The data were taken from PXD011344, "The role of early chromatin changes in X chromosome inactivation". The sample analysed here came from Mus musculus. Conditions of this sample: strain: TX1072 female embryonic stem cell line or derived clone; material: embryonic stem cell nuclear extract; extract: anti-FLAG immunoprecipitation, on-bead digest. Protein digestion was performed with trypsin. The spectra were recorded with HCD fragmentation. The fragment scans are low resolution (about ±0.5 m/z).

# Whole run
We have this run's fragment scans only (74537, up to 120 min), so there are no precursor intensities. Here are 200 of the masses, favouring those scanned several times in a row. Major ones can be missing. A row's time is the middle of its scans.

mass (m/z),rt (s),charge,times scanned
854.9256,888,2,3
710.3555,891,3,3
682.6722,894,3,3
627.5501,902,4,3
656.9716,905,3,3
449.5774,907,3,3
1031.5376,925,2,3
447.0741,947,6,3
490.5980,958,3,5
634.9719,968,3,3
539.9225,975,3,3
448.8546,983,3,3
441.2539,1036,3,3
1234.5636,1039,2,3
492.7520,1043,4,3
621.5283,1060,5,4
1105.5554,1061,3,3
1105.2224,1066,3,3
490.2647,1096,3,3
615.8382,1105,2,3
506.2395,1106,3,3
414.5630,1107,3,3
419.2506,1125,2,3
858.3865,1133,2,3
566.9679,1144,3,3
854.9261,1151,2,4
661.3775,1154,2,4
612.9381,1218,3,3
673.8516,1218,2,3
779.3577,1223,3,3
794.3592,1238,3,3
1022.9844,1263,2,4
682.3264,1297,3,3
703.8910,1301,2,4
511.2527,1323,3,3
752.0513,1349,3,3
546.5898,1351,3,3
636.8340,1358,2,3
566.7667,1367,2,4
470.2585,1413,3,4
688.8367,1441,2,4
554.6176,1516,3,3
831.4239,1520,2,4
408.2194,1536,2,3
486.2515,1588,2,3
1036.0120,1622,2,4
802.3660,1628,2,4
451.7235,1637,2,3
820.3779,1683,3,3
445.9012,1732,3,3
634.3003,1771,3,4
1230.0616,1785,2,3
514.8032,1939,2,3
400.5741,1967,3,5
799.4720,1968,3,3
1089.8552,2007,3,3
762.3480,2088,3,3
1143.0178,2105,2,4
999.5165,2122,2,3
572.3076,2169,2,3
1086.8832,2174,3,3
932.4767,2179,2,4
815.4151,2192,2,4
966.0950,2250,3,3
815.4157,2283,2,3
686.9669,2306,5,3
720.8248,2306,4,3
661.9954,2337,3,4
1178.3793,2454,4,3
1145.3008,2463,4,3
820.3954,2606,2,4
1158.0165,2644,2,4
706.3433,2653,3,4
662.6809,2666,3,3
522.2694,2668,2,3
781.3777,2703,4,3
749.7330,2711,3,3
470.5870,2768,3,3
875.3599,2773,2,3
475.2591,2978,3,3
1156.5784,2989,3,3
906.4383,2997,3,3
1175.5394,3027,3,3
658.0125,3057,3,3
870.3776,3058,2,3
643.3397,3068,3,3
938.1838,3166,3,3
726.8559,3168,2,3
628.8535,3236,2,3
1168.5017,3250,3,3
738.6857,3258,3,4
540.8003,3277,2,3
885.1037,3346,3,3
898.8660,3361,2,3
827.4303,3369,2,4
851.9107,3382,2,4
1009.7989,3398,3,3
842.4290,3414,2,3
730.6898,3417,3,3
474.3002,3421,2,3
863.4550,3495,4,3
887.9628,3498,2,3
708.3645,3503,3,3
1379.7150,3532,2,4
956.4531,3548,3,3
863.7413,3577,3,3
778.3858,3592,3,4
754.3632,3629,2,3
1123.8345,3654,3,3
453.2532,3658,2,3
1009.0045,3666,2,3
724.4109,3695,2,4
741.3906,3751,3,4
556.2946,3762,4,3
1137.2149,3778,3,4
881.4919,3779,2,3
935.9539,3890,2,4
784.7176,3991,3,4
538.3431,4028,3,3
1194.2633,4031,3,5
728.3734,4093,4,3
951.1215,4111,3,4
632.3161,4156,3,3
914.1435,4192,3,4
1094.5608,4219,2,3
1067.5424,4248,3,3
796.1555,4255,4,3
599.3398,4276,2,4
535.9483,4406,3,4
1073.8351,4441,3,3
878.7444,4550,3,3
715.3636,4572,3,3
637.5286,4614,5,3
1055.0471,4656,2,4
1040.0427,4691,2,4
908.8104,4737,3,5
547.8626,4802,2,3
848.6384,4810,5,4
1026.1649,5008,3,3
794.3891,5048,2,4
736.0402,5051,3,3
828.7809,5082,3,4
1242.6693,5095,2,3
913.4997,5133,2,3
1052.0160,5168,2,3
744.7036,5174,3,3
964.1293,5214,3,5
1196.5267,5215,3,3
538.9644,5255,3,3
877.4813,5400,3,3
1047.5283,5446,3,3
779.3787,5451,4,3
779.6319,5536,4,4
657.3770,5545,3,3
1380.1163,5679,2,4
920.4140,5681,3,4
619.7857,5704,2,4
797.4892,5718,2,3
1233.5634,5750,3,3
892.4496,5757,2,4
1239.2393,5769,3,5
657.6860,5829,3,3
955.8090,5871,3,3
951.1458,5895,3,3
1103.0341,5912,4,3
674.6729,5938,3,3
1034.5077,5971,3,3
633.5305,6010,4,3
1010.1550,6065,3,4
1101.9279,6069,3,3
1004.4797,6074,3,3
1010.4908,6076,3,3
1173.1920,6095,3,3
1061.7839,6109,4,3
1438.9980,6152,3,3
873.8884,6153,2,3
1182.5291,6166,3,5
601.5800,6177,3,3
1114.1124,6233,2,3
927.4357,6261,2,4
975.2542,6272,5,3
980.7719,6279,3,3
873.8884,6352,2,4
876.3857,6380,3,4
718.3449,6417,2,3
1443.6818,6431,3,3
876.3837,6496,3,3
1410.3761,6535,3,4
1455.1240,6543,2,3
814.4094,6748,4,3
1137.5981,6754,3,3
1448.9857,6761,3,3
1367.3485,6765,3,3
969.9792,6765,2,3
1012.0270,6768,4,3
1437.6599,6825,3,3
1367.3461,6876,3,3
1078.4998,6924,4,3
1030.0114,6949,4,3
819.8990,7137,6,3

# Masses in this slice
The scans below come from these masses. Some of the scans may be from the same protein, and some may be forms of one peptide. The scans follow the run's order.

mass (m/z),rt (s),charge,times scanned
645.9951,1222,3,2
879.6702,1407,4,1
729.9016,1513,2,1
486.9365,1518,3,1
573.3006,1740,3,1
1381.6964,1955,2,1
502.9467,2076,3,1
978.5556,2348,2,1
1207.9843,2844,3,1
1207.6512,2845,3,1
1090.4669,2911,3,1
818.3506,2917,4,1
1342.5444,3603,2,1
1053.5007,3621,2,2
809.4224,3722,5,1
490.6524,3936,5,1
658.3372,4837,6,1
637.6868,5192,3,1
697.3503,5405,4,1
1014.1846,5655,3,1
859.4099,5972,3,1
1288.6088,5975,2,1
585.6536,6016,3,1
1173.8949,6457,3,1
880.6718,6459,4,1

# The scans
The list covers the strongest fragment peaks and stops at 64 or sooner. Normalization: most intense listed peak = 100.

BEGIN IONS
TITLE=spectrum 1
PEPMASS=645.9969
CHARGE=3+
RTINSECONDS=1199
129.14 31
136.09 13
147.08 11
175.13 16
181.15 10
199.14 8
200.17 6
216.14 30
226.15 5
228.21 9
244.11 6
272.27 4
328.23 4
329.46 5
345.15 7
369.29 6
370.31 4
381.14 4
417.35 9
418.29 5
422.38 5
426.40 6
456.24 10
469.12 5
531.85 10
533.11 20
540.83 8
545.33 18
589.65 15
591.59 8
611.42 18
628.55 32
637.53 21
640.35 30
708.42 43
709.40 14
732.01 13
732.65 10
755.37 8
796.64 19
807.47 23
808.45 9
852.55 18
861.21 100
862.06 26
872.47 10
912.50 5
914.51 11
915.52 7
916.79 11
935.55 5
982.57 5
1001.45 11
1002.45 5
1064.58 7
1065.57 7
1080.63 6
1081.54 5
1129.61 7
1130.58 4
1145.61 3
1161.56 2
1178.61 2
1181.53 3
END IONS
Explained peaks: 175.13 [y1]; 417.35 [y3]; 545.33 [y4]; 708.42 [y5]; 807.47 [y6]; 935.55 [y7]; 1064.58 [y8]; 533.11 [y8(2+)]; 732.01 [y11(2+)]; 796.64 [y12(2+)]; 861.21 [y13(2+)]; 216.14 [b2]; 345.15 [b3]; 872.47 [b7]; 1001.45 [b8]; 1129.61 [b9]; 199.14 [b2-NH3]; 328.23 [b3-NH3]; 456.24 [b4-H2O]; 640.35 [parent-H2O(3+)]; 136.09 [imm Y]; 709.40 [y5 isotope]; 808.45 [y6 isotope]; 1002.45 [b8 isotope]; 1130.58 [b9 isotope]
Best match: SQEELREEKVYQLER
Confidence in the match: 99%
Source protein: Afadin (Afdn, Q9QZQ1)

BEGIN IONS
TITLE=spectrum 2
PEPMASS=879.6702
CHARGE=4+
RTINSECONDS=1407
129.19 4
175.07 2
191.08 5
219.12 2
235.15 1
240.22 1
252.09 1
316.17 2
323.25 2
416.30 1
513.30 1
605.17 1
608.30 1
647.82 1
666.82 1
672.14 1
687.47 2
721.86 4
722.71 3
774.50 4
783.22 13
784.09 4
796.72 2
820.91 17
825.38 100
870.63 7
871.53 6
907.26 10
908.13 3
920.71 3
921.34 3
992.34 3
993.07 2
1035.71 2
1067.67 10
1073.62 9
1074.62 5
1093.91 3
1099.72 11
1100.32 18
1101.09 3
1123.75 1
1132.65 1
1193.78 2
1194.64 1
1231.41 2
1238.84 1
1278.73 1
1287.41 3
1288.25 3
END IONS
Explained peaks: 175.07 [y1]; 687.47 [y6]; 774.50 [y7]; 907.26 [y16(2+)]; 1035.71 [y18(2+)]; 1100.32 [y19(2+)]; 1287.41 [y22(2+)]; 920.71 [y23(3+)]; 992.34 [y25(3+)]; 1067.67 [y27(3+)]; 1099.72 [y28(3+)]; 219.12 [b2]; 191.08 [a2]
Best match: M(ox)APPQSQWPNYEEKPHVHTESNHSSIAIQR selected as M+1
Confidence in the match: 85%
Source protein: Afadin (Afdn, Q9QZQ1)

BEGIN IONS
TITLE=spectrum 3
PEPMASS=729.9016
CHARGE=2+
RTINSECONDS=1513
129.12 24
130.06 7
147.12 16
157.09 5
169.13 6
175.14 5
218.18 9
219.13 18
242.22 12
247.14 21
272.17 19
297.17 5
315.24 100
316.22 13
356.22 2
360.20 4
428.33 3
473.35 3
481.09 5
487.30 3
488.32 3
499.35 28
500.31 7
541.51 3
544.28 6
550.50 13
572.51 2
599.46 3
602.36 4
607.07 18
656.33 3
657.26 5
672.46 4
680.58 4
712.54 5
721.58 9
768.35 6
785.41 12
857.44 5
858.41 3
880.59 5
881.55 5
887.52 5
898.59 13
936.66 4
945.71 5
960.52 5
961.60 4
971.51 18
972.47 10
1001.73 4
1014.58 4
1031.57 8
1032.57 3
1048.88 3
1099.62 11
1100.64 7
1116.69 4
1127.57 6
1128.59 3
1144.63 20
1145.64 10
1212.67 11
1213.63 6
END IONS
Explained peaks: 147.12 [y1]; 218.18 [y2]; 315.24 [y3]; 428.33 [y4]; 499.35 [y5]; 857.44 [y8]; 971.51 [y9]; 1099.62 [y10]; 550.50 [y10(2+)]; 1212.67 [y11]; 607.07 [y11(2+)]; 247.14 [b2]; 360.20 [b3]; 488.32 [b4]; 602.36 [b5]; 960.52 [b8]; 1031.57 [b9]; 1144.63 [b10]; 129.12 [y1-H2O]; 297.17 [y3-H2O]; 1014.58 [b9-NH3]; 1127.57 [b10-NH3]; 219.13 [a2]; 1116.69 [a10]; 500.31 [y5 isotope]; 858.41 [y8 isotope]; 972.47 [y9 isotope]; 1032.57 [b9 isotope]; 1100.64 [y10 isotope]; 1128.59 [b10-NH3 isotope]; 1145.64 [b10 isotope]; 1213.63 [y11 isotope]
Best match: FVLKNENDAIPAK
Confidence in the match: 99%
Source protein: Afadin (Afdn, Q9QZQ1)

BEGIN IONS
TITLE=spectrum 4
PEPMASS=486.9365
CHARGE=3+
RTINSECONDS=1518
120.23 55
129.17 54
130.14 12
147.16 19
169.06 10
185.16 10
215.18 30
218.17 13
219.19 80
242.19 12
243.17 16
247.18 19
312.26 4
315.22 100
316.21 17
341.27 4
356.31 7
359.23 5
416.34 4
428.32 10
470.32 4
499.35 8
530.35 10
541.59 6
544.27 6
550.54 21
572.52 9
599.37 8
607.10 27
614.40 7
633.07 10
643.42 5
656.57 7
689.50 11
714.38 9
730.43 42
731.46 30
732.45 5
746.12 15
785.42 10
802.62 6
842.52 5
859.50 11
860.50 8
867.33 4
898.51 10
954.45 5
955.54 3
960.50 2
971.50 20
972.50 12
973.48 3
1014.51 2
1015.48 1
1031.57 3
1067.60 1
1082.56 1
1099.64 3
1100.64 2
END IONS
Same neutral mass as scan 3, in a different charge state and at about the same time. Recurring here: that scan's y2, y3, y4, y5, y9, y10, y10(2+) and y11(2+).
Explained peaks: 147.16 [y1]; 218.17 [y2]; 315.22 [y3]; 428.32 [y4]; 499.35 [y5]; 614.40 [y6]; 971.50 [y9]; 1099.64 [y10]; 550.54 [y10(2+)]; 607.10 [y11(2+)]; 656.57 [y12(2+)]; 247.18 [b2]; 960.50 [b8]; 1031.57 [b9]; 129.17 [y1-H2O]; 954.45 [y9-NH3]; 470.32 [b4-H2O]; 714.38 [b6-NH3]; 1014.51 [b9-NH3]; 219.19 [a2]; 120.23 [imm F]; 955.54 [y9-NH3 isotope]; 972.50 [y9 isotope]; 1100.64 [y10 isotope]
Best match: FVLKNENDAIPAK
Confidence in the match: 99%
Source protein: Afadin (Afdn, Q9QZQ1)

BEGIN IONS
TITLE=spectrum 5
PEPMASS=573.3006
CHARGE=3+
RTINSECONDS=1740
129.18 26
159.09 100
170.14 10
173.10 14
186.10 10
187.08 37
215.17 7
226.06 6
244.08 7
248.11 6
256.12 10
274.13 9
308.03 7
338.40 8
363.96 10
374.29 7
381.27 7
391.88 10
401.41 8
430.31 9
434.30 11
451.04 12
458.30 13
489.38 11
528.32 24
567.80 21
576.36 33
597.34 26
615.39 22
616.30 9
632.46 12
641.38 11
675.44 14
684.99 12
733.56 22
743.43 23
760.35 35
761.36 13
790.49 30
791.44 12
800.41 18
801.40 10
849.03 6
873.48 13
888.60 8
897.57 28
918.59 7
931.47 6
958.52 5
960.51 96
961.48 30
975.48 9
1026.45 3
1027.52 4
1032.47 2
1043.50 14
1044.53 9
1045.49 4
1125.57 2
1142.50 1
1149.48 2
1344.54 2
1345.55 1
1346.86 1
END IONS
Explained peaks: 374.29 [y3]; 489.38 [y4]; 576.36 [y5]; 675.44 [y6]; 338.40 [y6(2+)]; 790.49 [y7]; 918.59 [y8]; 975.48 [y9]; 381.27 [b3]; 528.32 [b4]; 615.39 [b5]; 743.43 [b6]; 800.41 [b7]; 1043.50 [b9]; 1142.50 [b10]; 129.18 [y1-H2O]; 958.52 [y9-NH3]; 597.34 [b5-H2O]; 1026.45 [b9-NH3]; 1125.57 [b10-NH3]; 391.88 [b7-H2O(2+) or y11-H2O(3+)]; 616.30 [b5 isotope]; 791.44 [y7 isotope]; 801.40 [b7 isotope]; 1044.53 [b9 isotope]
Best match: (pyro)-QRLFSQGQDVSDKVK
Confidence in the match: 99%
Source protein: Afadin (Afdn, Q9QZQ1)

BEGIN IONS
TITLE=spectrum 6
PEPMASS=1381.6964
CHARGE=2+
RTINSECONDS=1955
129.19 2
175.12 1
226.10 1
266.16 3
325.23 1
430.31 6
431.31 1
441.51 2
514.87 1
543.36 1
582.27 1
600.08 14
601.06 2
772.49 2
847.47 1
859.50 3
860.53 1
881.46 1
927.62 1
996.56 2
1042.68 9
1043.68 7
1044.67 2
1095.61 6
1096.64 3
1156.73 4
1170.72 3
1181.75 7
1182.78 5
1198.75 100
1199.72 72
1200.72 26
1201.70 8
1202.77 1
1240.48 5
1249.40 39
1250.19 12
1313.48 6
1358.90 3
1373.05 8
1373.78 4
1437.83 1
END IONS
Explained peaks: 175.12 [y1]; 430.31 [y4]; 543.36 [y5]; 772.49 [y8]; 859.50 [y9]; 996.56 [y10]; 1095.61 [y11]; 1249.40 [y25(2+)]; 1313.48 [y26(2+)]; 266.16 [b2]; 847.47 [b8]; 431.31 [y4 isotope]; 860.53 [y9 isotope]; 1096.64 [y11 isotope]
Best match: HKPGAVQETTFELGGDVHSGTALPASR
Confidence in the match: 90%
Source protein: Afadin (Afdn, Q9QZQ1)

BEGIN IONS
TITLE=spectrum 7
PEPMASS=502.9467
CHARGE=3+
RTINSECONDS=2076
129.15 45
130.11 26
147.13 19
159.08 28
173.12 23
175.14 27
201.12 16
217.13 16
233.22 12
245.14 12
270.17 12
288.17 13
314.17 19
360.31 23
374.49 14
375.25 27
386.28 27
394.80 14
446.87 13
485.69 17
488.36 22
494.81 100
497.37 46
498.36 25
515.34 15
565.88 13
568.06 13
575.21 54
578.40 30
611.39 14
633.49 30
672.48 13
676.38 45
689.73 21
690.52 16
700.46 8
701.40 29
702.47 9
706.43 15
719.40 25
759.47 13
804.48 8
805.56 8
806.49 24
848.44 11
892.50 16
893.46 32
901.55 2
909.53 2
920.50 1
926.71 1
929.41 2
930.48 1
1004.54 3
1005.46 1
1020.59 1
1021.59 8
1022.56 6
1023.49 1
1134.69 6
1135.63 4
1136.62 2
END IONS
Explained peaks: 175.14 [y1]; 578.40 [y4]; 706.43 [y5]; 892.50 [y6]; 446.87 [y6(2+)]; 1021.59 [y7]; 1134.69 [y8]; 568.06 [y8(2+)]; 633.49 [y9(2+)]; 689.73 [y10(2+)]; 929.41 [b7]; 1004.54 [y7-NH3]; 497.37 [parent-H2O(3+)]; 159.08 [imm W]; 930.48 [b7 isotope]; 1005.46 [y7-NH3 isotope]; 1022.56 [y7 isotope]; 1135.63 [y8 isotope]
Best match: KLMLEWQFQKR
Confidence in the match: 99%
Source protein: Afadin (Afdn, Q9QZQ1)

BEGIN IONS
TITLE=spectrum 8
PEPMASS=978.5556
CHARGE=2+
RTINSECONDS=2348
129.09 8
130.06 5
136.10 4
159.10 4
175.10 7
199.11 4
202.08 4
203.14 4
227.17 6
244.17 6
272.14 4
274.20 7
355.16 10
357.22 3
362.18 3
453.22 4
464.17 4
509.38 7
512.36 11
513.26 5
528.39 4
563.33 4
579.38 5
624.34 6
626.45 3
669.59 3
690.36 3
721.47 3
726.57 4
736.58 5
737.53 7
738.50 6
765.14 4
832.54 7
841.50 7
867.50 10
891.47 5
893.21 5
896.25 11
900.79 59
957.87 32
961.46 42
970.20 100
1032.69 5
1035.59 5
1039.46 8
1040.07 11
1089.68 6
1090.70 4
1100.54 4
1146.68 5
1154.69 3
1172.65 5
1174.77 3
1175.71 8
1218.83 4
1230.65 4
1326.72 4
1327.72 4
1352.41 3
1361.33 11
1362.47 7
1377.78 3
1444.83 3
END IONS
Explained peaks: 175.10 [y1]; 272.14 [y2]; 579.38 [y5]; 1089.68 [y10]; 1218.83 [y11]; 1444.83 [y13]; 900.79 [y16(2+)]; 512.36 [b4]; 867.50 [b7]; 1377.78 [b12]; 721.47 [b6-NH3]; 129.09 [a1]; 355.16 [a3]; 513.26 [b4 isotope]; 1090.70 [y10 isotope]
Best match: RLLEPEEPGLSRPPLPR
Confidence in the match: 99%
Source protein: Afadin (Afdn, Q9QZQ1)

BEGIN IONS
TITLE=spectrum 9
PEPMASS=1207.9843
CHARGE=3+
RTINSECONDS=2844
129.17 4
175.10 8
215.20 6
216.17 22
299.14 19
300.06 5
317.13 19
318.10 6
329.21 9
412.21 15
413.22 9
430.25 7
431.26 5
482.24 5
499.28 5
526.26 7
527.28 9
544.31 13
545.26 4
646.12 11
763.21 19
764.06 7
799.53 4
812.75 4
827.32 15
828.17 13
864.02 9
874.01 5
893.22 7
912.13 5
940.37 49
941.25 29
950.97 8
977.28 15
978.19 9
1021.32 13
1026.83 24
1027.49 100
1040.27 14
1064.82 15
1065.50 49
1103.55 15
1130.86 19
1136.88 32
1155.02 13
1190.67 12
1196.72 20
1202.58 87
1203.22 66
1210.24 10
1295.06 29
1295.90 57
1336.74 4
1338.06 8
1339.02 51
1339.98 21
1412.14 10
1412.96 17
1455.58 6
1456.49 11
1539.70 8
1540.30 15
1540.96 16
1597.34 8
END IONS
Explained peaks: 175.10 [y1]; 940.37 [y16(2+)]; 1155.02 [y20(2+)]; 1295.06 [y23(2+)]; 1339.02 [y24(2+)]; 893.22 [y24(3+)]; 1412.14 [y25(2+)]; 1540.30 [y28(2+)]; 1597.34 [y29(2+)]; 216.17 [b2]; 317.13 [b3]; 430.25 [b4]; 544.31 [b5]; 799.53 [b8]; 299.14 [b3-H2O]; 412.21 [b4-H2O]; 526.26 [b5-H2O]; 527.28 [b5-NH3]; 1040.27 [y18(2+) or b20-H2O(2+)]; 545.26 [b5 isotope]
Best match: SQTLNPASFSPLATQAKPEKPSTLQ(deam)RPQETVIR
Confidence in the match: 30%
Alternative assignments: SQTLNPASFSPLATQAKPEKPSTLQRPQ(deam)ETVIR - 25%; SQTLNPASFSPLATQAKPEKPSTLQRPQETVIR selected as M+1 - 20%
Source protein: Afadin (Afdn, Q9QZQ1), if the peptide is right

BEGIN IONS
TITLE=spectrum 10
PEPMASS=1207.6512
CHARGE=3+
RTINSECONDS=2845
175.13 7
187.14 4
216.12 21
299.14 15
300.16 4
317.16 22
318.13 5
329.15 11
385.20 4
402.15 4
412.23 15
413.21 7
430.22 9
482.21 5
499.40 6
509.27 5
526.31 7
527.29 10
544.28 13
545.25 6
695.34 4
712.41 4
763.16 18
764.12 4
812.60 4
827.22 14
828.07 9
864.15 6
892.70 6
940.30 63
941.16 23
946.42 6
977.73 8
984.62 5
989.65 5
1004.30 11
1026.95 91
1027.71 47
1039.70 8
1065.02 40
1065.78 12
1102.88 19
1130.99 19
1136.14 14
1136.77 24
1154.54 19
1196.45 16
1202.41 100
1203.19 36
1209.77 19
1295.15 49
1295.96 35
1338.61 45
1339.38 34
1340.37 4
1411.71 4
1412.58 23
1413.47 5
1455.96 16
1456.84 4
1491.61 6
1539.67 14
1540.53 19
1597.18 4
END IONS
Explained peaks: 175.13 [y1]; 763.16 [y13(2+)]; 827.22 [y14(2+)]; 940.30 [y16(2+)]; 1004.30 [y17(2+)]; 1039.70 [y18(2+)]; 1154.54 [y20(2+)]; 1295.15 [y23(2+)]; 1338.61 [y24(2+)]; 892.70 [y24(3+)]; 1411.71 [y25(2+)]; 1539.67 [y28(2+)]; 1026.95 [y28(3+)]; 1065.02 [y29(3+)]; 1136.14 [y31(3+)]; 216.12 [b2]; 317.16 [b3]; 430.22 [b4]; 544.28 [b5]; 712.41 [b7]; 946.42 [b9]; 299.14 [b3-H2O]; 412.23 [b4-H2O]; 526.31 [b5-H2O]; 527.29 [b5-NH3]; 695.34 [b7-NH3]; 402.15 [a4]; 545.25 [b5 isotope]
Best match: SQTLNPASFSPLATQAKPEKPSTLQRPQETVIR
Confidence in the match: 99%
Source protein: Afadin (Afdn, Q9QZQ1)

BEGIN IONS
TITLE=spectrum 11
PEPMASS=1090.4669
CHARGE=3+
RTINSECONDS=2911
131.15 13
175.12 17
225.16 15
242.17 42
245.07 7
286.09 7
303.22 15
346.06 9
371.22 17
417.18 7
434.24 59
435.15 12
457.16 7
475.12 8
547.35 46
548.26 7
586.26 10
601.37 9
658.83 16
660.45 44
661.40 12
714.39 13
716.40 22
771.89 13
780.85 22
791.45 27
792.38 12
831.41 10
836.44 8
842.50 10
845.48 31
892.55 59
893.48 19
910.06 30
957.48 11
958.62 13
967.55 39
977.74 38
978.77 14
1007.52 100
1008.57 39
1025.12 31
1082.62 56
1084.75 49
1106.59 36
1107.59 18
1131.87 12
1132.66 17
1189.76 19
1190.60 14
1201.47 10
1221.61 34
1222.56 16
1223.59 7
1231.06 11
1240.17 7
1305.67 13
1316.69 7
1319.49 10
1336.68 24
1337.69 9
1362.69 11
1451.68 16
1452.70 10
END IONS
Explained peaks: 175.12 [y1]; 303.22 [y2]; 434.24 [y3]; 547.35 [y4]; 660.45 [y5]; 791.45 [y6]; 892.55 [y7]; 1007.52 [y8]; 1106.59 [y9]; 1221.61 [y10]; 1336.68 [y11]; 1451.68 [y12]; 977.74 [y16(2+)]; 242.17 [b2]; 371.22 [b3]; 586.26 [b5]; 714.39 [b6]; 842.50 [b7]; 957.48 [b8]; 1201.47 [b10]; 601.37 [b10(2+)]; 1316.69 [b11]; 658.83 [b11(2+)]; 716.40 [b12(2+)]; 780.85 [b13(2+)]; 845.48 [b14(2+)]; 910.06 [b15(2+)]; 967.55 [b16(2+)]; 1025.12 [b17(2+)]; 1082.62 [b18(2+)]; 1131.87 [b19(2+)]; 1189.76 [b20(2+)]; 1240.17 [b21(2+)]; 1305.67 [b22(2+)]; 286.09 [y2-NH3]; 417.18 [y3-NH3]; 225.16 [b2-NH3]; 771.89 [b13-H2O(2+)]; 836.44 [b14-H2O(2+)]; 958.62 [b16-H2O(2+)]; 1231.06 [b21-H2O(2+)]; 1084.75 [parent-H2O(3+)]; 435.15 [y3 isotope]; 548.26 [y4 isotope]; 661.40 [y5 isotope]; 792.38 [y6 isotope]; 893.48 [y7 isotope]; 1008.57 [y8 isotope]; 1107.59 [y9 isotope]; 1222.56 [y10 isotope]; 1337.69 [y11 isotope]; 1452.70 [y12 isotope]
Best match: LQESKQKDEDDDEEEDDDVDTMLIMQR
Confidence in the match: 99%
Source protein: Afadin (Afdn, Q9QZQ1)

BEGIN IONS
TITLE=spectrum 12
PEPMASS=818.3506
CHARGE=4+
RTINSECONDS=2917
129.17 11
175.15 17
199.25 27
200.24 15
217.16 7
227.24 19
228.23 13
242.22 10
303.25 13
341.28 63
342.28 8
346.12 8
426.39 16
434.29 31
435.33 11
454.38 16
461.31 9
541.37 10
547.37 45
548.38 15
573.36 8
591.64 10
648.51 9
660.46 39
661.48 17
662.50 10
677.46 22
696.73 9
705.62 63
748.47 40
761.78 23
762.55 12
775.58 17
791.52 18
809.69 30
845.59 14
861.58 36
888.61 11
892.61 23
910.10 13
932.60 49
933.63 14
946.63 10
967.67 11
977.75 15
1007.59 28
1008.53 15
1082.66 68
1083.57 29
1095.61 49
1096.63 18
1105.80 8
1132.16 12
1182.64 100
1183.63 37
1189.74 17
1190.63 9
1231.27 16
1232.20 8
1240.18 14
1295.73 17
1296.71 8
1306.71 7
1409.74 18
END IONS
Explained peaks: 175.15 [y1]; 303.25 [y2]; 434.29 [y3]; 217.16 [y3(2+)]; 547.37 [y4]; 660.46 [y5]; 791.52 [y6]; 892.61 [y7]; 1007.59 [y8]; 977.75 [y16(2+)]; 242.22 [b2]; 946.63 [b24(3+)]; 967.67 [y24(3+) or b16(2+)]; 435.33 [y3 isotope]; 548.38 [y4 isotope]; 661.48 [y5 isotope]; 1008.53 [y8 isotope]
Best match: LQESKQ(deam)KDEDDDEEEDDDVDTMLIMQR
Confidence in the match: 40%
Alternative assignments: LQESKQKDEDDDEEEDDDVDTMLIMQR selected as M+1 - 25%; LQ(deam)ESKQKDEDDDEEEDDDVDTMLIMQR - 10%
Source protein: Afadin (Afdn, Q9QZQ1), if the peptide is right

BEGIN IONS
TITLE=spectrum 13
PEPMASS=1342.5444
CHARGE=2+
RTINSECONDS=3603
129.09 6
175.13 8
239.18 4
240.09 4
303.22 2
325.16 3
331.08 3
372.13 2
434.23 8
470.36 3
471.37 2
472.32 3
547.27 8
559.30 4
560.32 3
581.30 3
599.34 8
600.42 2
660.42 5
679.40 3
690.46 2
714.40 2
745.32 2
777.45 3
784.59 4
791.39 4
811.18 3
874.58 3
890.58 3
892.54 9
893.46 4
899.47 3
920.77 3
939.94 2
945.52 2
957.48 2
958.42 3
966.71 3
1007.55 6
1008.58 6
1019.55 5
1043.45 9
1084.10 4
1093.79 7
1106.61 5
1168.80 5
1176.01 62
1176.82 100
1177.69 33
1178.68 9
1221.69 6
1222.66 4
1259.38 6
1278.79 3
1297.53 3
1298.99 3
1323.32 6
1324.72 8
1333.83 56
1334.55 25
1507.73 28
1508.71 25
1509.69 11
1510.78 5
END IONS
Compared with scan 11, this peptide measures about 585.30 Da lighter. The peaks in common include scan 11's y3, y4, y5, y6, y7, y8, y9 and y10. Moved by the same mass: that scan's b8 to 372.13 (b3 here).
Explained peaks: 175.13 [y1]; 303.22 [y2]; 434.23 [y3]; 547.27 [y4]; 660.42 [y5]; 791.39 [y6]; 892.54 [y7]; 1007.55 [y8]; 1106.61 [y9]; 1221.69 [y10]; 372.13 [b3]; 874.58 [y7-H2O]; 239.18 [b2-H2O]; 599.34 [b5-NH3]; 714.40 [b6-NH3]; 957.48 [b8-H2O]; 958.42 [b8-NH3]; 1333.83 [parent-H2O(2+)]; 600.42 [b5-NH3 isotope]; 893.46 [y7 isotope]; 1222.66 [y10 isotope]
Best match: QKDEDDDEEEDDDVDTMLIMQR
Confidence in the match: 99%
Source protein: Afadin (Afdn, Q9QZQ1)

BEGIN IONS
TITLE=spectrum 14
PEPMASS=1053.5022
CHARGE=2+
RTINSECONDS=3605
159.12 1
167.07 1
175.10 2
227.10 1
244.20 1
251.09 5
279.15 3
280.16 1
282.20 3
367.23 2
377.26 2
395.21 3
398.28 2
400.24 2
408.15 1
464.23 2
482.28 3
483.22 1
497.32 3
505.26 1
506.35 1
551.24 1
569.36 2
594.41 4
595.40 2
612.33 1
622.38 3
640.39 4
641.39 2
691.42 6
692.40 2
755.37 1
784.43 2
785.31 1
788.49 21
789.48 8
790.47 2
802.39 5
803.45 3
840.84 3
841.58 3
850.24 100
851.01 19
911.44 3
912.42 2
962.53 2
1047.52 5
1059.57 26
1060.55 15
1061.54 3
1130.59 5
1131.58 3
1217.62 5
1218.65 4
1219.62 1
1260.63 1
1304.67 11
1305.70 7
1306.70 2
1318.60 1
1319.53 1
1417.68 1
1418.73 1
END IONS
Explained peaks: 175.10 [y1]; 400.24 [y3]; 497.32 [y4]; 594.41 [y5]; 691.42 [y6]; 788.49 [y7]; 962.53 [y9]; 1059.57 [y10]; 1130.59 [y11]; 1217.62 [y12]; 1304.67 [y13]; 850.24 [y17(2+)]; 279.15 [b2]; 802.39 [b7]; 1047.52 [b10]; 1318.60 [b13]; 251.09 [a2]; 595.40 [y5 isotope]; 692.40 [y6 isotope]; 789.48 [y7 isotope]; 803.45 [b7 isotope]; 1060.55 [y10 isotope]; 1131.58 [y11 isotope]; 1218.65 [y12 isotope]; 1305.70 [y13 isotope]; 1319.53 [b13 isotope]
Best match: DYEPPSLSSAPCAPPPPPQR
Confidence in the match: 99%
Source protein: Afadin (Afdn, Q9QZQ1)

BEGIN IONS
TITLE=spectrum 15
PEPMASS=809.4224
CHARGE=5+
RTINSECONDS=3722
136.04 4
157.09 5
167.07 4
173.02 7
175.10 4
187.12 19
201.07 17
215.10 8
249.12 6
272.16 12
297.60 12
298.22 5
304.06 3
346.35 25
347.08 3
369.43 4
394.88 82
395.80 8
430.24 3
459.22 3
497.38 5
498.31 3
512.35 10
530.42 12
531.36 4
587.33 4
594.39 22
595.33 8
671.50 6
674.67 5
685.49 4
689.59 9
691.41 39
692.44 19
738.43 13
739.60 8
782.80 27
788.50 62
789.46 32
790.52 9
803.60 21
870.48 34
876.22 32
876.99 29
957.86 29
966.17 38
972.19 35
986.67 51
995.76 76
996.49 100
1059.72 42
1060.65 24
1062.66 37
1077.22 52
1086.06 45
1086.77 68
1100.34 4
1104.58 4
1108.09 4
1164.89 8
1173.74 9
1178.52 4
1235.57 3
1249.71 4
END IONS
Relative to scan 14, the neutral mass is about 1937.09 Da heavier. Recurring here: that scan's y1, y4, y5, y6, y7 and y10.
Explained peaks: 175.10 [y1]; 201.07 [y3(2+)]; 497.38 [y4]; 249.12 [y4(2+)]; 594.39 [y5]; 297.60 [y5(2+)]; 691.41 [y6]; 346.35 [y6(2+)]; 788.50 [y7]; 394.88 [y7(2+)]; 430.24 [y8(2+)]; 1059.72 [y10]; 530.42 [y10(2+)]; 996.49 [y19(2+)]; 512.35 [b4]; 738.43 [b6]; 689.59 [b12(2+)]; 782.80 [b20(3+)]; 876.22 [b23(3+)]; 972.19 [b26(3+)]; 1062.66 [b29(3+)]; 1086.06 [b30(3+)]; 157.09 [y1-H2O]; 136.04 [imm Y]; 595.33 [y5 isotope]; 692.44 [y6 isotope]; 739.60 [b6 isotope]; 789.46 [y7 isotope]; 1060.65 [y10 isotope]
Best match: RLLEPEEPGLSRPPLPRDYEPPSLSSAPCAPPPPPQR
Confidence in the match: 90%
Source protein: Afadin (Afdn, Q9QZQ1)

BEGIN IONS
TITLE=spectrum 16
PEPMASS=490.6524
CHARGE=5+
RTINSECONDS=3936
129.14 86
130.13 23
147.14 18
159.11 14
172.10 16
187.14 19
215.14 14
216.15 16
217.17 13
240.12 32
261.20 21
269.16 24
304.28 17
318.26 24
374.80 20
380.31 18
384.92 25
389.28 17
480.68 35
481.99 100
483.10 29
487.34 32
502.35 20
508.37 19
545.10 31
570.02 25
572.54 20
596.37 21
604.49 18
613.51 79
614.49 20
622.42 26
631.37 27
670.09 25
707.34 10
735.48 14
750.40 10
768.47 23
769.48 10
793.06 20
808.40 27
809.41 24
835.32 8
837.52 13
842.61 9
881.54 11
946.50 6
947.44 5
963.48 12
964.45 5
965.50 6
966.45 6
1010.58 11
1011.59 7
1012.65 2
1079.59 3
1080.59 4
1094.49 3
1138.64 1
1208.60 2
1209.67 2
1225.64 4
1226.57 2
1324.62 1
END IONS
Explained peaks: 147.14 [y1]; 261.20 [y2]; 389.28 [y3]; 502.35 [y4]; 631.37 [y5]; 768.47 [y6]; 384.92 [y6(2+)]; 881.54 [y7]; 1010.58 [y8]; 1138.64 [y9]; 570.02 [y9(2+)]; 1225.64 [y10]; 613.51 [y10(2+)]; 670.09 [y11(2+)]; 735.48 [y12(2+)]; 793.06 [y13(2+)]; 842.61 [y14(2+)]; 480.68 [b12(3+)]; 129.14 [y1-H2O]; 750.40 [y6-H2O]; 240.12 [b2-NH3]; 963.48 [b8-NH3]; 1094.49 [b9-NH3]; 965.50 [b16-H2O(2+)]; 487.34 [parent-H2O(5+)]; 769.48 [y6 isotope]; 964.45 [b8-NH3 isotope]; 1011.59 [y8 isotope]; 1226.57 [y10 isotope]
Best match: QQQMHIVDMLSKEIHELQNK
Confidence in the match: 99%
Source protein: Afadin (Afdn, Q9QZQ1)

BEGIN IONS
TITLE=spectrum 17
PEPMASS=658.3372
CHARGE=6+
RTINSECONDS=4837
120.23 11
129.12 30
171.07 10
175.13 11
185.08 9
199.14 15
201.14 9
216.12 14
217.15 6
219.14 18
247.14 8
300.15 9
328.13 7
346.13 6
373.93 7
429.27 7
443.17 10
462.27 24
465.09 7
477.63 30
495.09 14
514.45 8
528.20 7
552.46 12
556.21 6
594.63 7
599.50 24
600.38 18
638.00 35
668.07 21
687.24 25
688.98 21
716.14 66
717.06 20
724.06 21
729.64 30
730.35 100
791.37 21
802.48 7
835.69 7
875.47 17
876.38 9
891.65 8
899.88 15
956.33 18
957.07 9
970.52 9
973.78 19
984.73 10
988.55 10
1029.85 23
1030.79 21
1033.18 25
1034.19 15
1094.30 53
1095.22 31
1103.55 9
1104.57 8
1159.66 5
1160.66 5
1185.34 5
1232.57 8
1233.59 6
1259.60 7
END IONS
Explained peaks: 175.13 [y1]; 462.27 [y4]; 599.50 [y5]; 300.15 [y5(2+)]; 373.93 [y6(2+)]; 875.47 [y7]; 988.55 [y8]; 495.09 [y8(2+)]; 1103.55 [y9]; 552.46 [y9(2+)]; 1232.57 [y10]; 716.14 [y12(2+)]; 791.37 [b7]; 465.09 [b8(2+)]; 956.33 [b16(2+)]; 638.00 [b16(3+)]; 1029.85 [b17(2+)]; 1094.30 [b18(2+)]; 970.52 [y8-H2O]; 1185.34 [b20-H2O(2+)]; 120.23 [imm F]; 876.38 [y7 isotope]; 1104.57 [y9 isotope]; 1233.59 [y10 isotope]
Best match: KLADIIHHWNANRLDLFEISQPTEDLEFHGVMR
Confidence in the match: 99%
Source protein: Afadin (Afdn, Q9QZQ1)

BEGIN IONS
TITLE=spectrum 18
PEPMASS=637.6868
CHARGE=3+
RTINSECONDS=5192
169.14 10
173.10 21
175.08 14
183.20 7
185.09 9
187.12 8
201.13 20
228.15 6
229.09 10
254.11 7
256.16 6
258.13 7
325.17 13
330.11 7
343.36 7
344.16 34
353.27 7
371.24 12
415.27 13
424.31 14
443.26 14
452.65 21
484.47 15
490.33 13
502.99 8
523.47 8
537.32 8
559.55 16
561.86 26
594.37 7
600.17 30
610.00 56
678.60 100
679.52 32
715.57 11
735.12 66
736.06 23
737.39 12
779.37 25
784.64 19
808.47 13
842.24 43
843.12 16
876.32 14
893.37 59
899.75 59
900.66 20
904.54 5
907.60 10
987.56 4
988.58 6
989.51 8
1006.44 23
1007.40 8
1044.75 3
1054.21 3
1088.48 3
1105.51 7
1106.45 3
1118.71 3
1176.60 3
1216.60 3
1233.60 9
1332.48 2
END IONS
Explained peaks: 175.08 [y1]; 502.99 [y9(2+)]; 559.55 [y10(2+)]; 610.00 [y11(2+)]; 678.60 [y12(2+)]; 735.12 [y13(2+)]; 784.64 [y14(2+)]; 523.47 [y14(3+)]; 842.24 [y15(2+)]; 561.86 [y15(3+)]; 899.75 [y16(2+)]; 600.17 [y16(3+)]; 229.09 [b2]; 344.16 [b3]; 443.26 [b4]; 907.60 [b8]; 987.56 [y9-NH3]; 1118.71 [b11-H2O]; 201.13 [a2]; 415.27 [a4]; 452.65 [y8(2+) or y12(3+)]
Best match: IDDVLHTLTGAMSLLRR
Confidence in the match: 99%
Source protein: Afadin (Afdn, Q9QZQ1)

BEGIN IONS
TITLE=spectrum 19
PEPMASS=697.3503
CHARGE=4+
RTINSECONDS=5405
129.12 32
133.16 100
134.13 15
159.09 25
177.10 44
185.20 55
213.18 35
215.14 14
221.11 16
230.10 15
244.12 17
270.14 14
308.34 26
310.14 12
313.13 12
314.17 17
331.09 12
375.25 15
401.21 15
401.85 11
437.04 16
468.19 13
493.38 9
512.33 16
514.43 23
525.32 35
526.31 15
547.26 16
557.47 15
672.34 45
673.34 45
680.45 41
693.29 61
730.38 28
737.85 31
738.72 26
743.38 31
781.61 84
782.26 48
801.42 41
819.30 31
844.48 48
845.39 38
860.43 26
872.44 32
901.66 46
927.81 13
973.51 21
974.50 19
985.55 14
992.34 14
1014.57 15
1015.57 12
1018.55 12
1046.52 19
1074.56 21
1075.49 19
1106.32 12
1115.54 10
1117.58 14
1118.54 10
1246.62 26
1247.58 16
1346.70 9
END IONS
Explained peaks: 375.25 [y3]; 512.33 [y4]; 308.34 [y5(2+)]; 730.38 [y6]; 801.42 [y7]; 401.21 [y7(2+)]; 872.44 [y8]; 985.55 [y9]; 493.38 [y9(2+)]; 514.43 [y14(3+)]; 177.10 [b3(2+)]; 547.26 [b5]; 860.43 [b8]; 1046.52 [b9]; 1117.58 [b10]; 1246.62 [b11]; 901.66 [b16(2+)]; 1018.55 [a9]; 159.09 [imm W]; 1118.54 [b10 isotope]; 1247.58 [b11 isotope]
Best match: (pyro)-QQLGHIEAWAEKQGLELAADCHLSR
Confidence in the match: 99%
Source protein: Afadin (Afdn, Q9QZQ1)

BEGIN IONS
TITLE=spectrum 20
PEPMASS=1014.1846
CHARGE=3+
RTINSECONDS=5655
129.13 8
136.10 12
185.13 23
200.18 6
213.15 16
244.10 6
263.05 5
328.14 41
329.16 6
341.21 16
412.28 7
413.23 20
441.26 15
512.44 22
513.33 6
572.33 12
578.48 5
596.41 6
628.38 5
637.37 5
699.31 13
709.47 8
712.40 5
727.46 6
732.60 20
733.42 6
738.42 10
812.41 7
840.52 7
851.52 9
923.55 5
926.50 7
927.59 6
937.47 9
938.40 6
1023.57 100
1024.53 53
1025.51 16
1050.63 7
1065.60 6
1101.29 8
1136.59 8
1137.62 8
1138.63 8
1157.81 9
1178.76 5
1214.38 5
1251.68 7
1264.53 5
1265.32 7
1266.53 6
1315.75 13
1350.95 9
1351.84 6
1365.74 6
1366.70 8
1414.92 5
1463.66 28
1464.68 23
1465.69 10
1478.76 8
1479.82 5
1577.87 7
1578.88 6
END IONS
Explained peaks: 699.31 [y6]; 812.41 [y7]; 926.50 [y8]; 1023.57 [y9]; 512.44 [y9(2+)]; 1136.59 [y10]; 1251.68 [y11]; 1366.70 [y12]; 1463.66 [y13]; 732.60 [y13(2+)]; 1050.63 [y18(2+)]; 1101.29 [y19(2+)]; 1157.81 [y20(2+)]; 1214.38 [y21(2+)]; 1264.53 [y22(2+)]; 1350.95 [y24(2+)]; 1414.92 [y25(2+)]; 213.15 [b2]; 341.21 [b3]; 412.28 [b4]; 513.33 [b5]; 727.46 [b7]; 840.52 [b8]; 1315.75 [b12]; 1478.76 [b13]; 1577.87 [b14]; 129.13 [y1-H2O]; 596.41 [b6-H2O]; 709.47 [b7-H2O]; 923.55 [b9-H2O]; 185.13 [a2]; 136.10 [imm Y]; 1024.53 [y9 isotope]; 1464.68 [y13 isotope]; 1479.82 [b13 isotope]; 1578.88 [b14 isotope]
Best match: IVQATTLLTMDKYVPDDIPNINSTCFK
Confidence in the match: 99%
Source protein: Afadin (Afdn, Q9QZQ1)

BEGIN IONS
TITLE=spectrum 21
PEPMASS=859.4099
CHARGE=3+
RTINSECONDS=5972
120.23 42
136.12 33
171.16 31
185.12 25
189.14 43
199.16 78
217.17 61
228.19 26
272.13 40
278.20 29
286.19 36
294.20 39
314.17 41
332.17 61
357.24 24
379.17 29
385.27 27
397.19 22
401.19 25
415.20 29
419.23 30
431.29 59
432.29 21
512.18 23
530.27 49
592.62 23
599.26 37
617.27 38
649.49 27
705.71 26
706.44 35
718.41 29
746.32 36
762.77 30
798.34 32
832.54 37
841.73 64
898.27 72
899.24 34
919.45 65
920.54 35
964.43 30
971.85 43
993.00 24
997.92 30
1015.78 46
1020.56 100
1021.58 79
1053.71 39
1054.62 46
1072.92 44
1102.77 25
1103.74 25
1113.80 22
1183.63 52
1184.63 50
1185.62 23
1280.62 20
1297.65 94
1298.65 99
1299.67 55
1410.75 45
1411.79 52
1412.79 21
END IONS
Explained peaks: 294.20 [y2]; 431.29 [y3]; 530.27 [y4]; 718.41 [y6]; 919.45 [y8]; 1020.56 [y9]; 1183.63 [y10]; 592.62 [y10(2+)]; 1297.65 [y11]; 649.49 [y11(2+)]; 1410.75 [y12]; 705.71 [y12(2+)]; 762.77 [y13(2+)]; 798.34 [y14(2+)]; 841.73 [y15(2+)]; 898.27 [y16(2+)]; 599.26 [y16(3+)]; 971.85 [y17(2+)]; 1072.92 [y19(2+)]; 217.17 [b2]; 1280.62 [y11-NH3]; 199.16 [b2-H2O]; 286.19 [b3-H2O]; 415.20 [b4-H2O]; 617.27 [b6-H2O]; 189.14 [a2]; 964.43 [b9-H2O or b18-H2O(2+)]; 120.23 [imm F]; 136.12 [imm Y]; 432.29 [y3 isotope]; 920.54 [y8 isotope]; 1021.58 [y9 isotope]
Best match: ESSEDSFLSAIINYTNSSTVHFK
Confidence in the match: 99%
Source protein: Afadin (Afdn, Q9QZQ1)

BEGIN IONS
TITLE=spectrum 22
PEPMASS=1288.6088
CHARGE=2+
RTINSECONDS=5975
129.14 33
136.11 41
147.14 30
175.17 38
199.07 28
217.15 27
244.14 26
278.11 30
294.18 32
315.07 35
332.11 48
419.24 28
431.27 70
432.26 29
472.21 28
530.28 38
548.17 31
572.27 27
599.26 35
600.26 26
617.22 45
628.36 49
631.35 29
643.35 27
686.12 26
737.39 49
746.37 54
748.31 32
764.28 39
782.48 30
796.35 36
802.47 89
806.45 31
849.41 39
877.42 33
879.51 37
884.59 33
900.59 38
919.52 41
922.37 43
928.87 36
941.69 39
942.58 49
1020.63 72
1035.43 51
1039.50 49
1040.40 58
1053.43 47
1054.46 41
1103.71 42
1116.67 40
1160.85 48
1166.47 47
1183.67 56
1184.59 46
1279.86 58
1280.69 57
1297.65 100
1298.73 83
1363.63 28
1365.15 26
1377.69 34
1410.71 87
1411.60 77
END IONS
The same neutral mass as scan 21, in a different charge state and at about the same time. The peaks in common include scan 21's y2, y3, y4, y8, y9, y10, y11 and y12.
Explained peaks: 147.14 [y1]; 294.18 [y2]; 431.27 [y3]; 530.28 [y4]; 631.35 [y5]; 919.52 [y8]; 1020.63 [y9]; 1183.67 [y10]; 1297.65 [y11]; 1410.71 [y12]; 217.15 [b2]; 548.17 [b5]; 782.48 [b7]; 1053.43 [b10]; 1166.47 [b11]; 129.14 [y1-H2O]; 199.07 [b2-H2O]; 617.22 [b6-H2O]; 764.28 [b7-H2O]; 877.42 [b8-H2O]; 1035.43 [b10-H2O]; 1279.86 [parent-H2O(2+)]; 136.11 [imm Y]; 1184.59 [y10 isotope]; 1298.73 [y11 isotope]; 1411.60 [y12 isotope]
Best match: ESSEDSFLSAIINYTNSSTVHFK
Confidence in the match: 99%
Source protein: Afadin (Afdn, Q9QZQ1)

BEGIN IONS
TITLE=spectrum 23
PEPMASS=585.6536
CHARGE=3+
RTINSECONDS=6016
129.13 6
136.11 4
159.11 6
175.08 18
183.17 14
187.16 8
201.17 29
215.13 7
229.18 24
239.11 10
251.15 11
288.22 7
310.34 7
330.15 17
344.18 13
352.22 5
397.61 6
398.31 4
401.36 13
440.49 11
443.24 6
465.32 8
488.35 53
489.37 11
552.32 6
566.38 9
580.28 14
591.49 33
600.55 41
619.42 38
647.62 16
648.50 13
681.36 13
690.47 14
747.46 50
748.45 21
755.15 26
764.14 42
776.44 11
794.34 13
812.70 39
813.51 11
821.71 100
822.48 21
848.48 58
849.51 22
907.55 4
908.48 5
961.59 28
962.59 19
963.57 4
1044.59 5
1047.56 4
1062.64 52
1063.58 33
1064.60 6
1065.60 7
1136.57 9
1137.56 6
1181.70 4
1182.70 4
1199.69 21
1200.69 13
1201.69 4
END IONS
Relative to scan 18, the neutral mass is about 156.10 Da lighter. Shared peaks include scan 18's b2, b3, b4, b8 and y1. Moved by the same mass, divided by the ion's charge: that scan's y12(2+) to 600.55 (y11(2+) here), y15(2+) to 764.14 (y14(2+) here), y16(2+) to 821.71 (y15(2+) here).
Explained peaks: 175.08 [y1]; 288.22 [y2]; 401.36 [y3]; 488.35 [y4]; 619.42 [y5]; 310.34 [y5(2+)]; 690.47 [y6]; 747.46 [y7]; 848.48 [y8]; 961.59 [y9]; 1062.64 [y10]; 1199.69 [y11]; 600.55 [y11(2+)]; 764.14 [y14(2+)]; 821.71 [y15(2+)]; 229.18 [b2]; 344.18 [b3]; 443.24 [b4]; 794.34 [b7]; 907.55 [b8]; 1065.60 [b10]; 1136.57 [b11]; 1044.59 [y10-H2O]; 1181.70 [y11-H2O]; 591.49 [y11-H2O(2+)]; 755.15 [y14-H2O(2+)]; 812.70 [y15-H2O(2+)]; 776.44 [b7-H2O]; 1047.56 [b10-H2O]; 201.17 [a2 or y3(2+)]; 489.37 [y4 isotope]; 748.45 [y7 isotope]; 849.51 [y8 isotope]; 962.59 [y9 isotope]; 1063.58 [y10 isotope]; 1137.56 [b11 isotope]; 1200.69 [y11 isotope]
Best match: IDDVLHTLTGAMSLLR
Confidence in the match: 99%
Source protein: Afadin (Afdn, Q9QZQ1)

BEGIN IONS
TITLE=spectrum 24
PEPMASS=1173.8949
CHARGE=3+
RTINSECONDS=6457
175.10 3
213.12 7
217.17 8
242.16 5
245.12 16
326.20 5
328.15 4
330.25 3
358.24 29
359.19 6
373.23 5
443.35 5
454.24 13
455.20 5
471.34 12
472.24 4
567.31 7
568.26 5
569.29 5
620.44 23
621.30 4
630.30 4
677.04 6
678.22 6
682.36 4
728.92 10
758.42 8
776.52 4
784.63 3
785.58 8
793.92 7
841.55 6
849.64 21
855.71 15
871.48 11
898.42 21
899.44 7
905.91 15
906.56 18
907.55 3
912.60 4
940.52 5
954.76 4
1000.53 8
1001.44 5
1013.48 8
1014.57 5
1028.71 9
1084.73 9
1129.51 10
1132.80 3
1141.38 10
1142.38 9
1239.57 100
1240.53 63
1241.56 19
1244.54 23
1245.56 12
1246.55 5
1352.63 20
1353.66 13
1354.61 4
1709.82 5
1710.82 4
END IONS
Explained peaks: 373.23 [y3]; 245.12 [y4(2+)]; 678.22 [y6]; 898.42 [y8]; 1013.48 [y9]; 1239.57 [y11]; 620.44 [y11(2+)]; 1352.63 [y12]; 677.04 [y12(2+)]; 1709.82 [y15]; 855.71 [y15(2+)]; 630.30 [b6]; 758.42 [b7]; 871.48 [b8]; 1000.53 [b9]; 1129.51 [b10]; 1244.54 [b11]; 728.92 [b13(2+)]; 785.58 [b14(2+)]; 849.64 [b15(2+)]; 905.91 [b16(2+)]; 954.76 [b17(2+)]; 1084.73 [b19(2+)]; 1141.38 [b20(2+)]; 471.34 [y4-NH3]; 242.16 [b3-H2O]; 472.24 [y4-NH3 isotope]; 899.44 [y8 isotope]; 1001.44 [b9 isotope]; 1014.57 [y9 isotope]; 1240.53 [y11 isotope]; 1245.56 [b11 isotope]; 1353.66 [y12 isotope]; 1710.82 [y15 isotope]
Best match: SDGRDVQLEEDPDLQLPFLLPEDGYSCDVVR
Confidence in the match: 99%
Source protein: Afadin (Afdn, Q9QZQ1)

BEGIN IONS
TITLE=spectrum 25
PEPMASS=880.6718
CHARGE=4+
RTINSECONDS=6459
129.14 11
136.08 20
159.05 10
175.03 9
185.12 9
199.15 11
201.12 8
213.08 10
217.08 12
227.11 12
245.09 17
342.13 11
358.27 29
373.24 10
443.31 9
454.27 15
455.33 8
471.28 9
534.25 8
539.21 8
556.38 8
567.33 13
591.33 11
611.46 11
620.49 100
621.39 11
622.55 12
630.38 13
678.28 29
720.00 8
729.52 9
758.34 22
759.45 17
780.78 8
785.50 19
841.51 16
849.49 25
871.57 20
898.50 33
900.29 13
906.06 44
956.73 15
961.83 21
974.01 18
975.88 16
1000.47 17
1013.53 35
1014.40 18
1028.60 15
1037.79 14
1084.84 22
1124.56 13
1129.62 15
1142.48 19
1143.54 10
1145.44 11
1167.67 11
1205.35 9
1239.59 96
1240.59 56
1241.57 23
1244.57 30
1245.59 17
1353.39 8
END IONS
Same neutral mass as scan 24, in a different charge state and at about the same time. The peaks in common include scan 24's b16(2+), b19(2+), y3, y6, y8, y9, y11 and y11(2+).
Explained peaks: 373.24 [y3]; 591.33 [y5]; 678.28 [y6]; 841.51 [y7]; 898.50 [y8]; 1013.53 [y9]; 1142.48 [y10]; 1239.59 [y11]; 620.49 [y11(2+)]; 975.88 [y17(2+)]; 630.38 [b6]; 758.34 [b7]; 871.57 [b8]; 1000.47 [b9]; 1244.57 [b11]; 785.50 [b14(2+)]; 849.49 [b15(2+)]; 906.06 [b16(2+)]; 1084.84 [b19(2+)]; 471.28 [y4-NH3]; 1124.56 [y10-H2O]; 185.12 [b2-H2O]; 556.38 [b10-H2O(2+)]; 175.03 [y1 or a2]; 1129.62 [b10 or y20-H2O(2+)]; 136.08 [imm Y]; 1014.40 [y9 isotope]; 1143.54 [y10 isotope]; 1240.59 [y11 isotope]; 1245.59 [b11 isotope]
Best match: SDGRDVQLEEDPDLQLPFLLPEDGYSCDVVR
Confidence in the match: 99%
Source protein: Afadin (Afdn, Q9QZQ1)

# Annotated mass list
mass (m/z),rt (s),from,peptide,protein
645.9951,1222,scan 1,SQEELREEKVYQLER,Afdn
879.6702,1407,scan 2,M(ox)APPQSQWPNYEEKPHVHTESNHSSIAIQR selected as M+1,Afdn
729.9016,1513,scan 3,FVLKNENDAIPAK,Afdn
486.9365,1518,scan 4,FVLKNENDAIPAK,Afdn
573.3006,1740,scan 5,(pyro)-QRLFSQGQDVSDKVK,Afdn
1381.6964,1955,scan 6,HKPGAVQETTFELGGDVHSGTALPASR,Afdn
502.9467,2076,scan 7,KLMLEWQFQKR,Afdn
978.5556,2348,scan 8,RLLEPEEPGLSRPPLPR,Afdn
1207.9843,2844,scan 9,SQTLNPASFSPLATQAKPEKPSTLQ(deam)RPQETVIR (only a guess),"Afdn, if the peptide is right"
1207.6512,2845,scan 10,SQTLNPASFSPLATQAKPEKPSTLQRPQETVIR,Afdn
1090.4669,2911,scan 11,LQESKQKDEDDDEEEDDDVDTMLIMQR,Afdn
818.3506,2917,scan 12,LQESKQ(deam)KDEDDDEEEDDDVDTMLIMQR (only a guess),"Afdn, if the peptide is right"
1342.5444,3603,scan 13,QKDEDDDEEEDDDVDTMLIMQR,Afdn
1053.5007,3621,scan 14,DYEPPSLSSAPCAPPPPPQR,Afdn
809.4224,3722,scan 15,RLLEPEEPGLSRPPLPRDYEPPSLSSAPCAPPPPPQR,Afdn
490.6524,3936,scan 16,QQQMHIVDMLSKEIHELQNK,Afdn
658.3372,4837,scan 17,KLADIIHHWNANRLDLFEISQPTEDLEFHGVMR,Afdn
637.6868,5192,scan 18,IDDVLHTLTGAMSLLRR,Afdn
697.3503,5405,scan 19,(pyro)-QQLGHIEAWAEKQGLELAADCHLSR,Afdn
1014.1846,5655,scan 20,IVQATTLLTMDKYVPDDIPNINSTCFK,Afdn
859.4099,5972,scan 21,ESSEDSFLSAIINYTNSSTVHFK,Afdn
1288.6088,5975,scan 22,ESSEDSFLSAIINYTNSSTVHFK,Afdn
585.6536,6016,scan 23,IDDVLHTLTGAMSLLR,Afdn
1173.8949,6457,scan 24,SDGRDVQLEEDPDLQLPFLLPEDGYSCDVVR,Afdn
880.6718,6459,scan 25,SDGRDVQLEEDPDLQLPFLLPEDGYSCDVVR,Afdn

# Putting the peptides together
- Scans 1, 2, 3, 4, 5, 6, 7, 8, 10, 11, 13, 14, 15, 16, 17, 18, 19, 20, 21, 22, 23, 24 and 25: 20 peptides of Afadin (Afdn, Q9QZQ1). These scans cover residues 12-44, 126-138, 524-550, 609-631, 759-775, 821-872, 916-946, 1242-1271, 1275-1289, 1445-1477, 1525-1544, 1557-1594, 1672-1708 and 1791-1805 of its 1820 residues. Scans 9 and 12 may belong here too.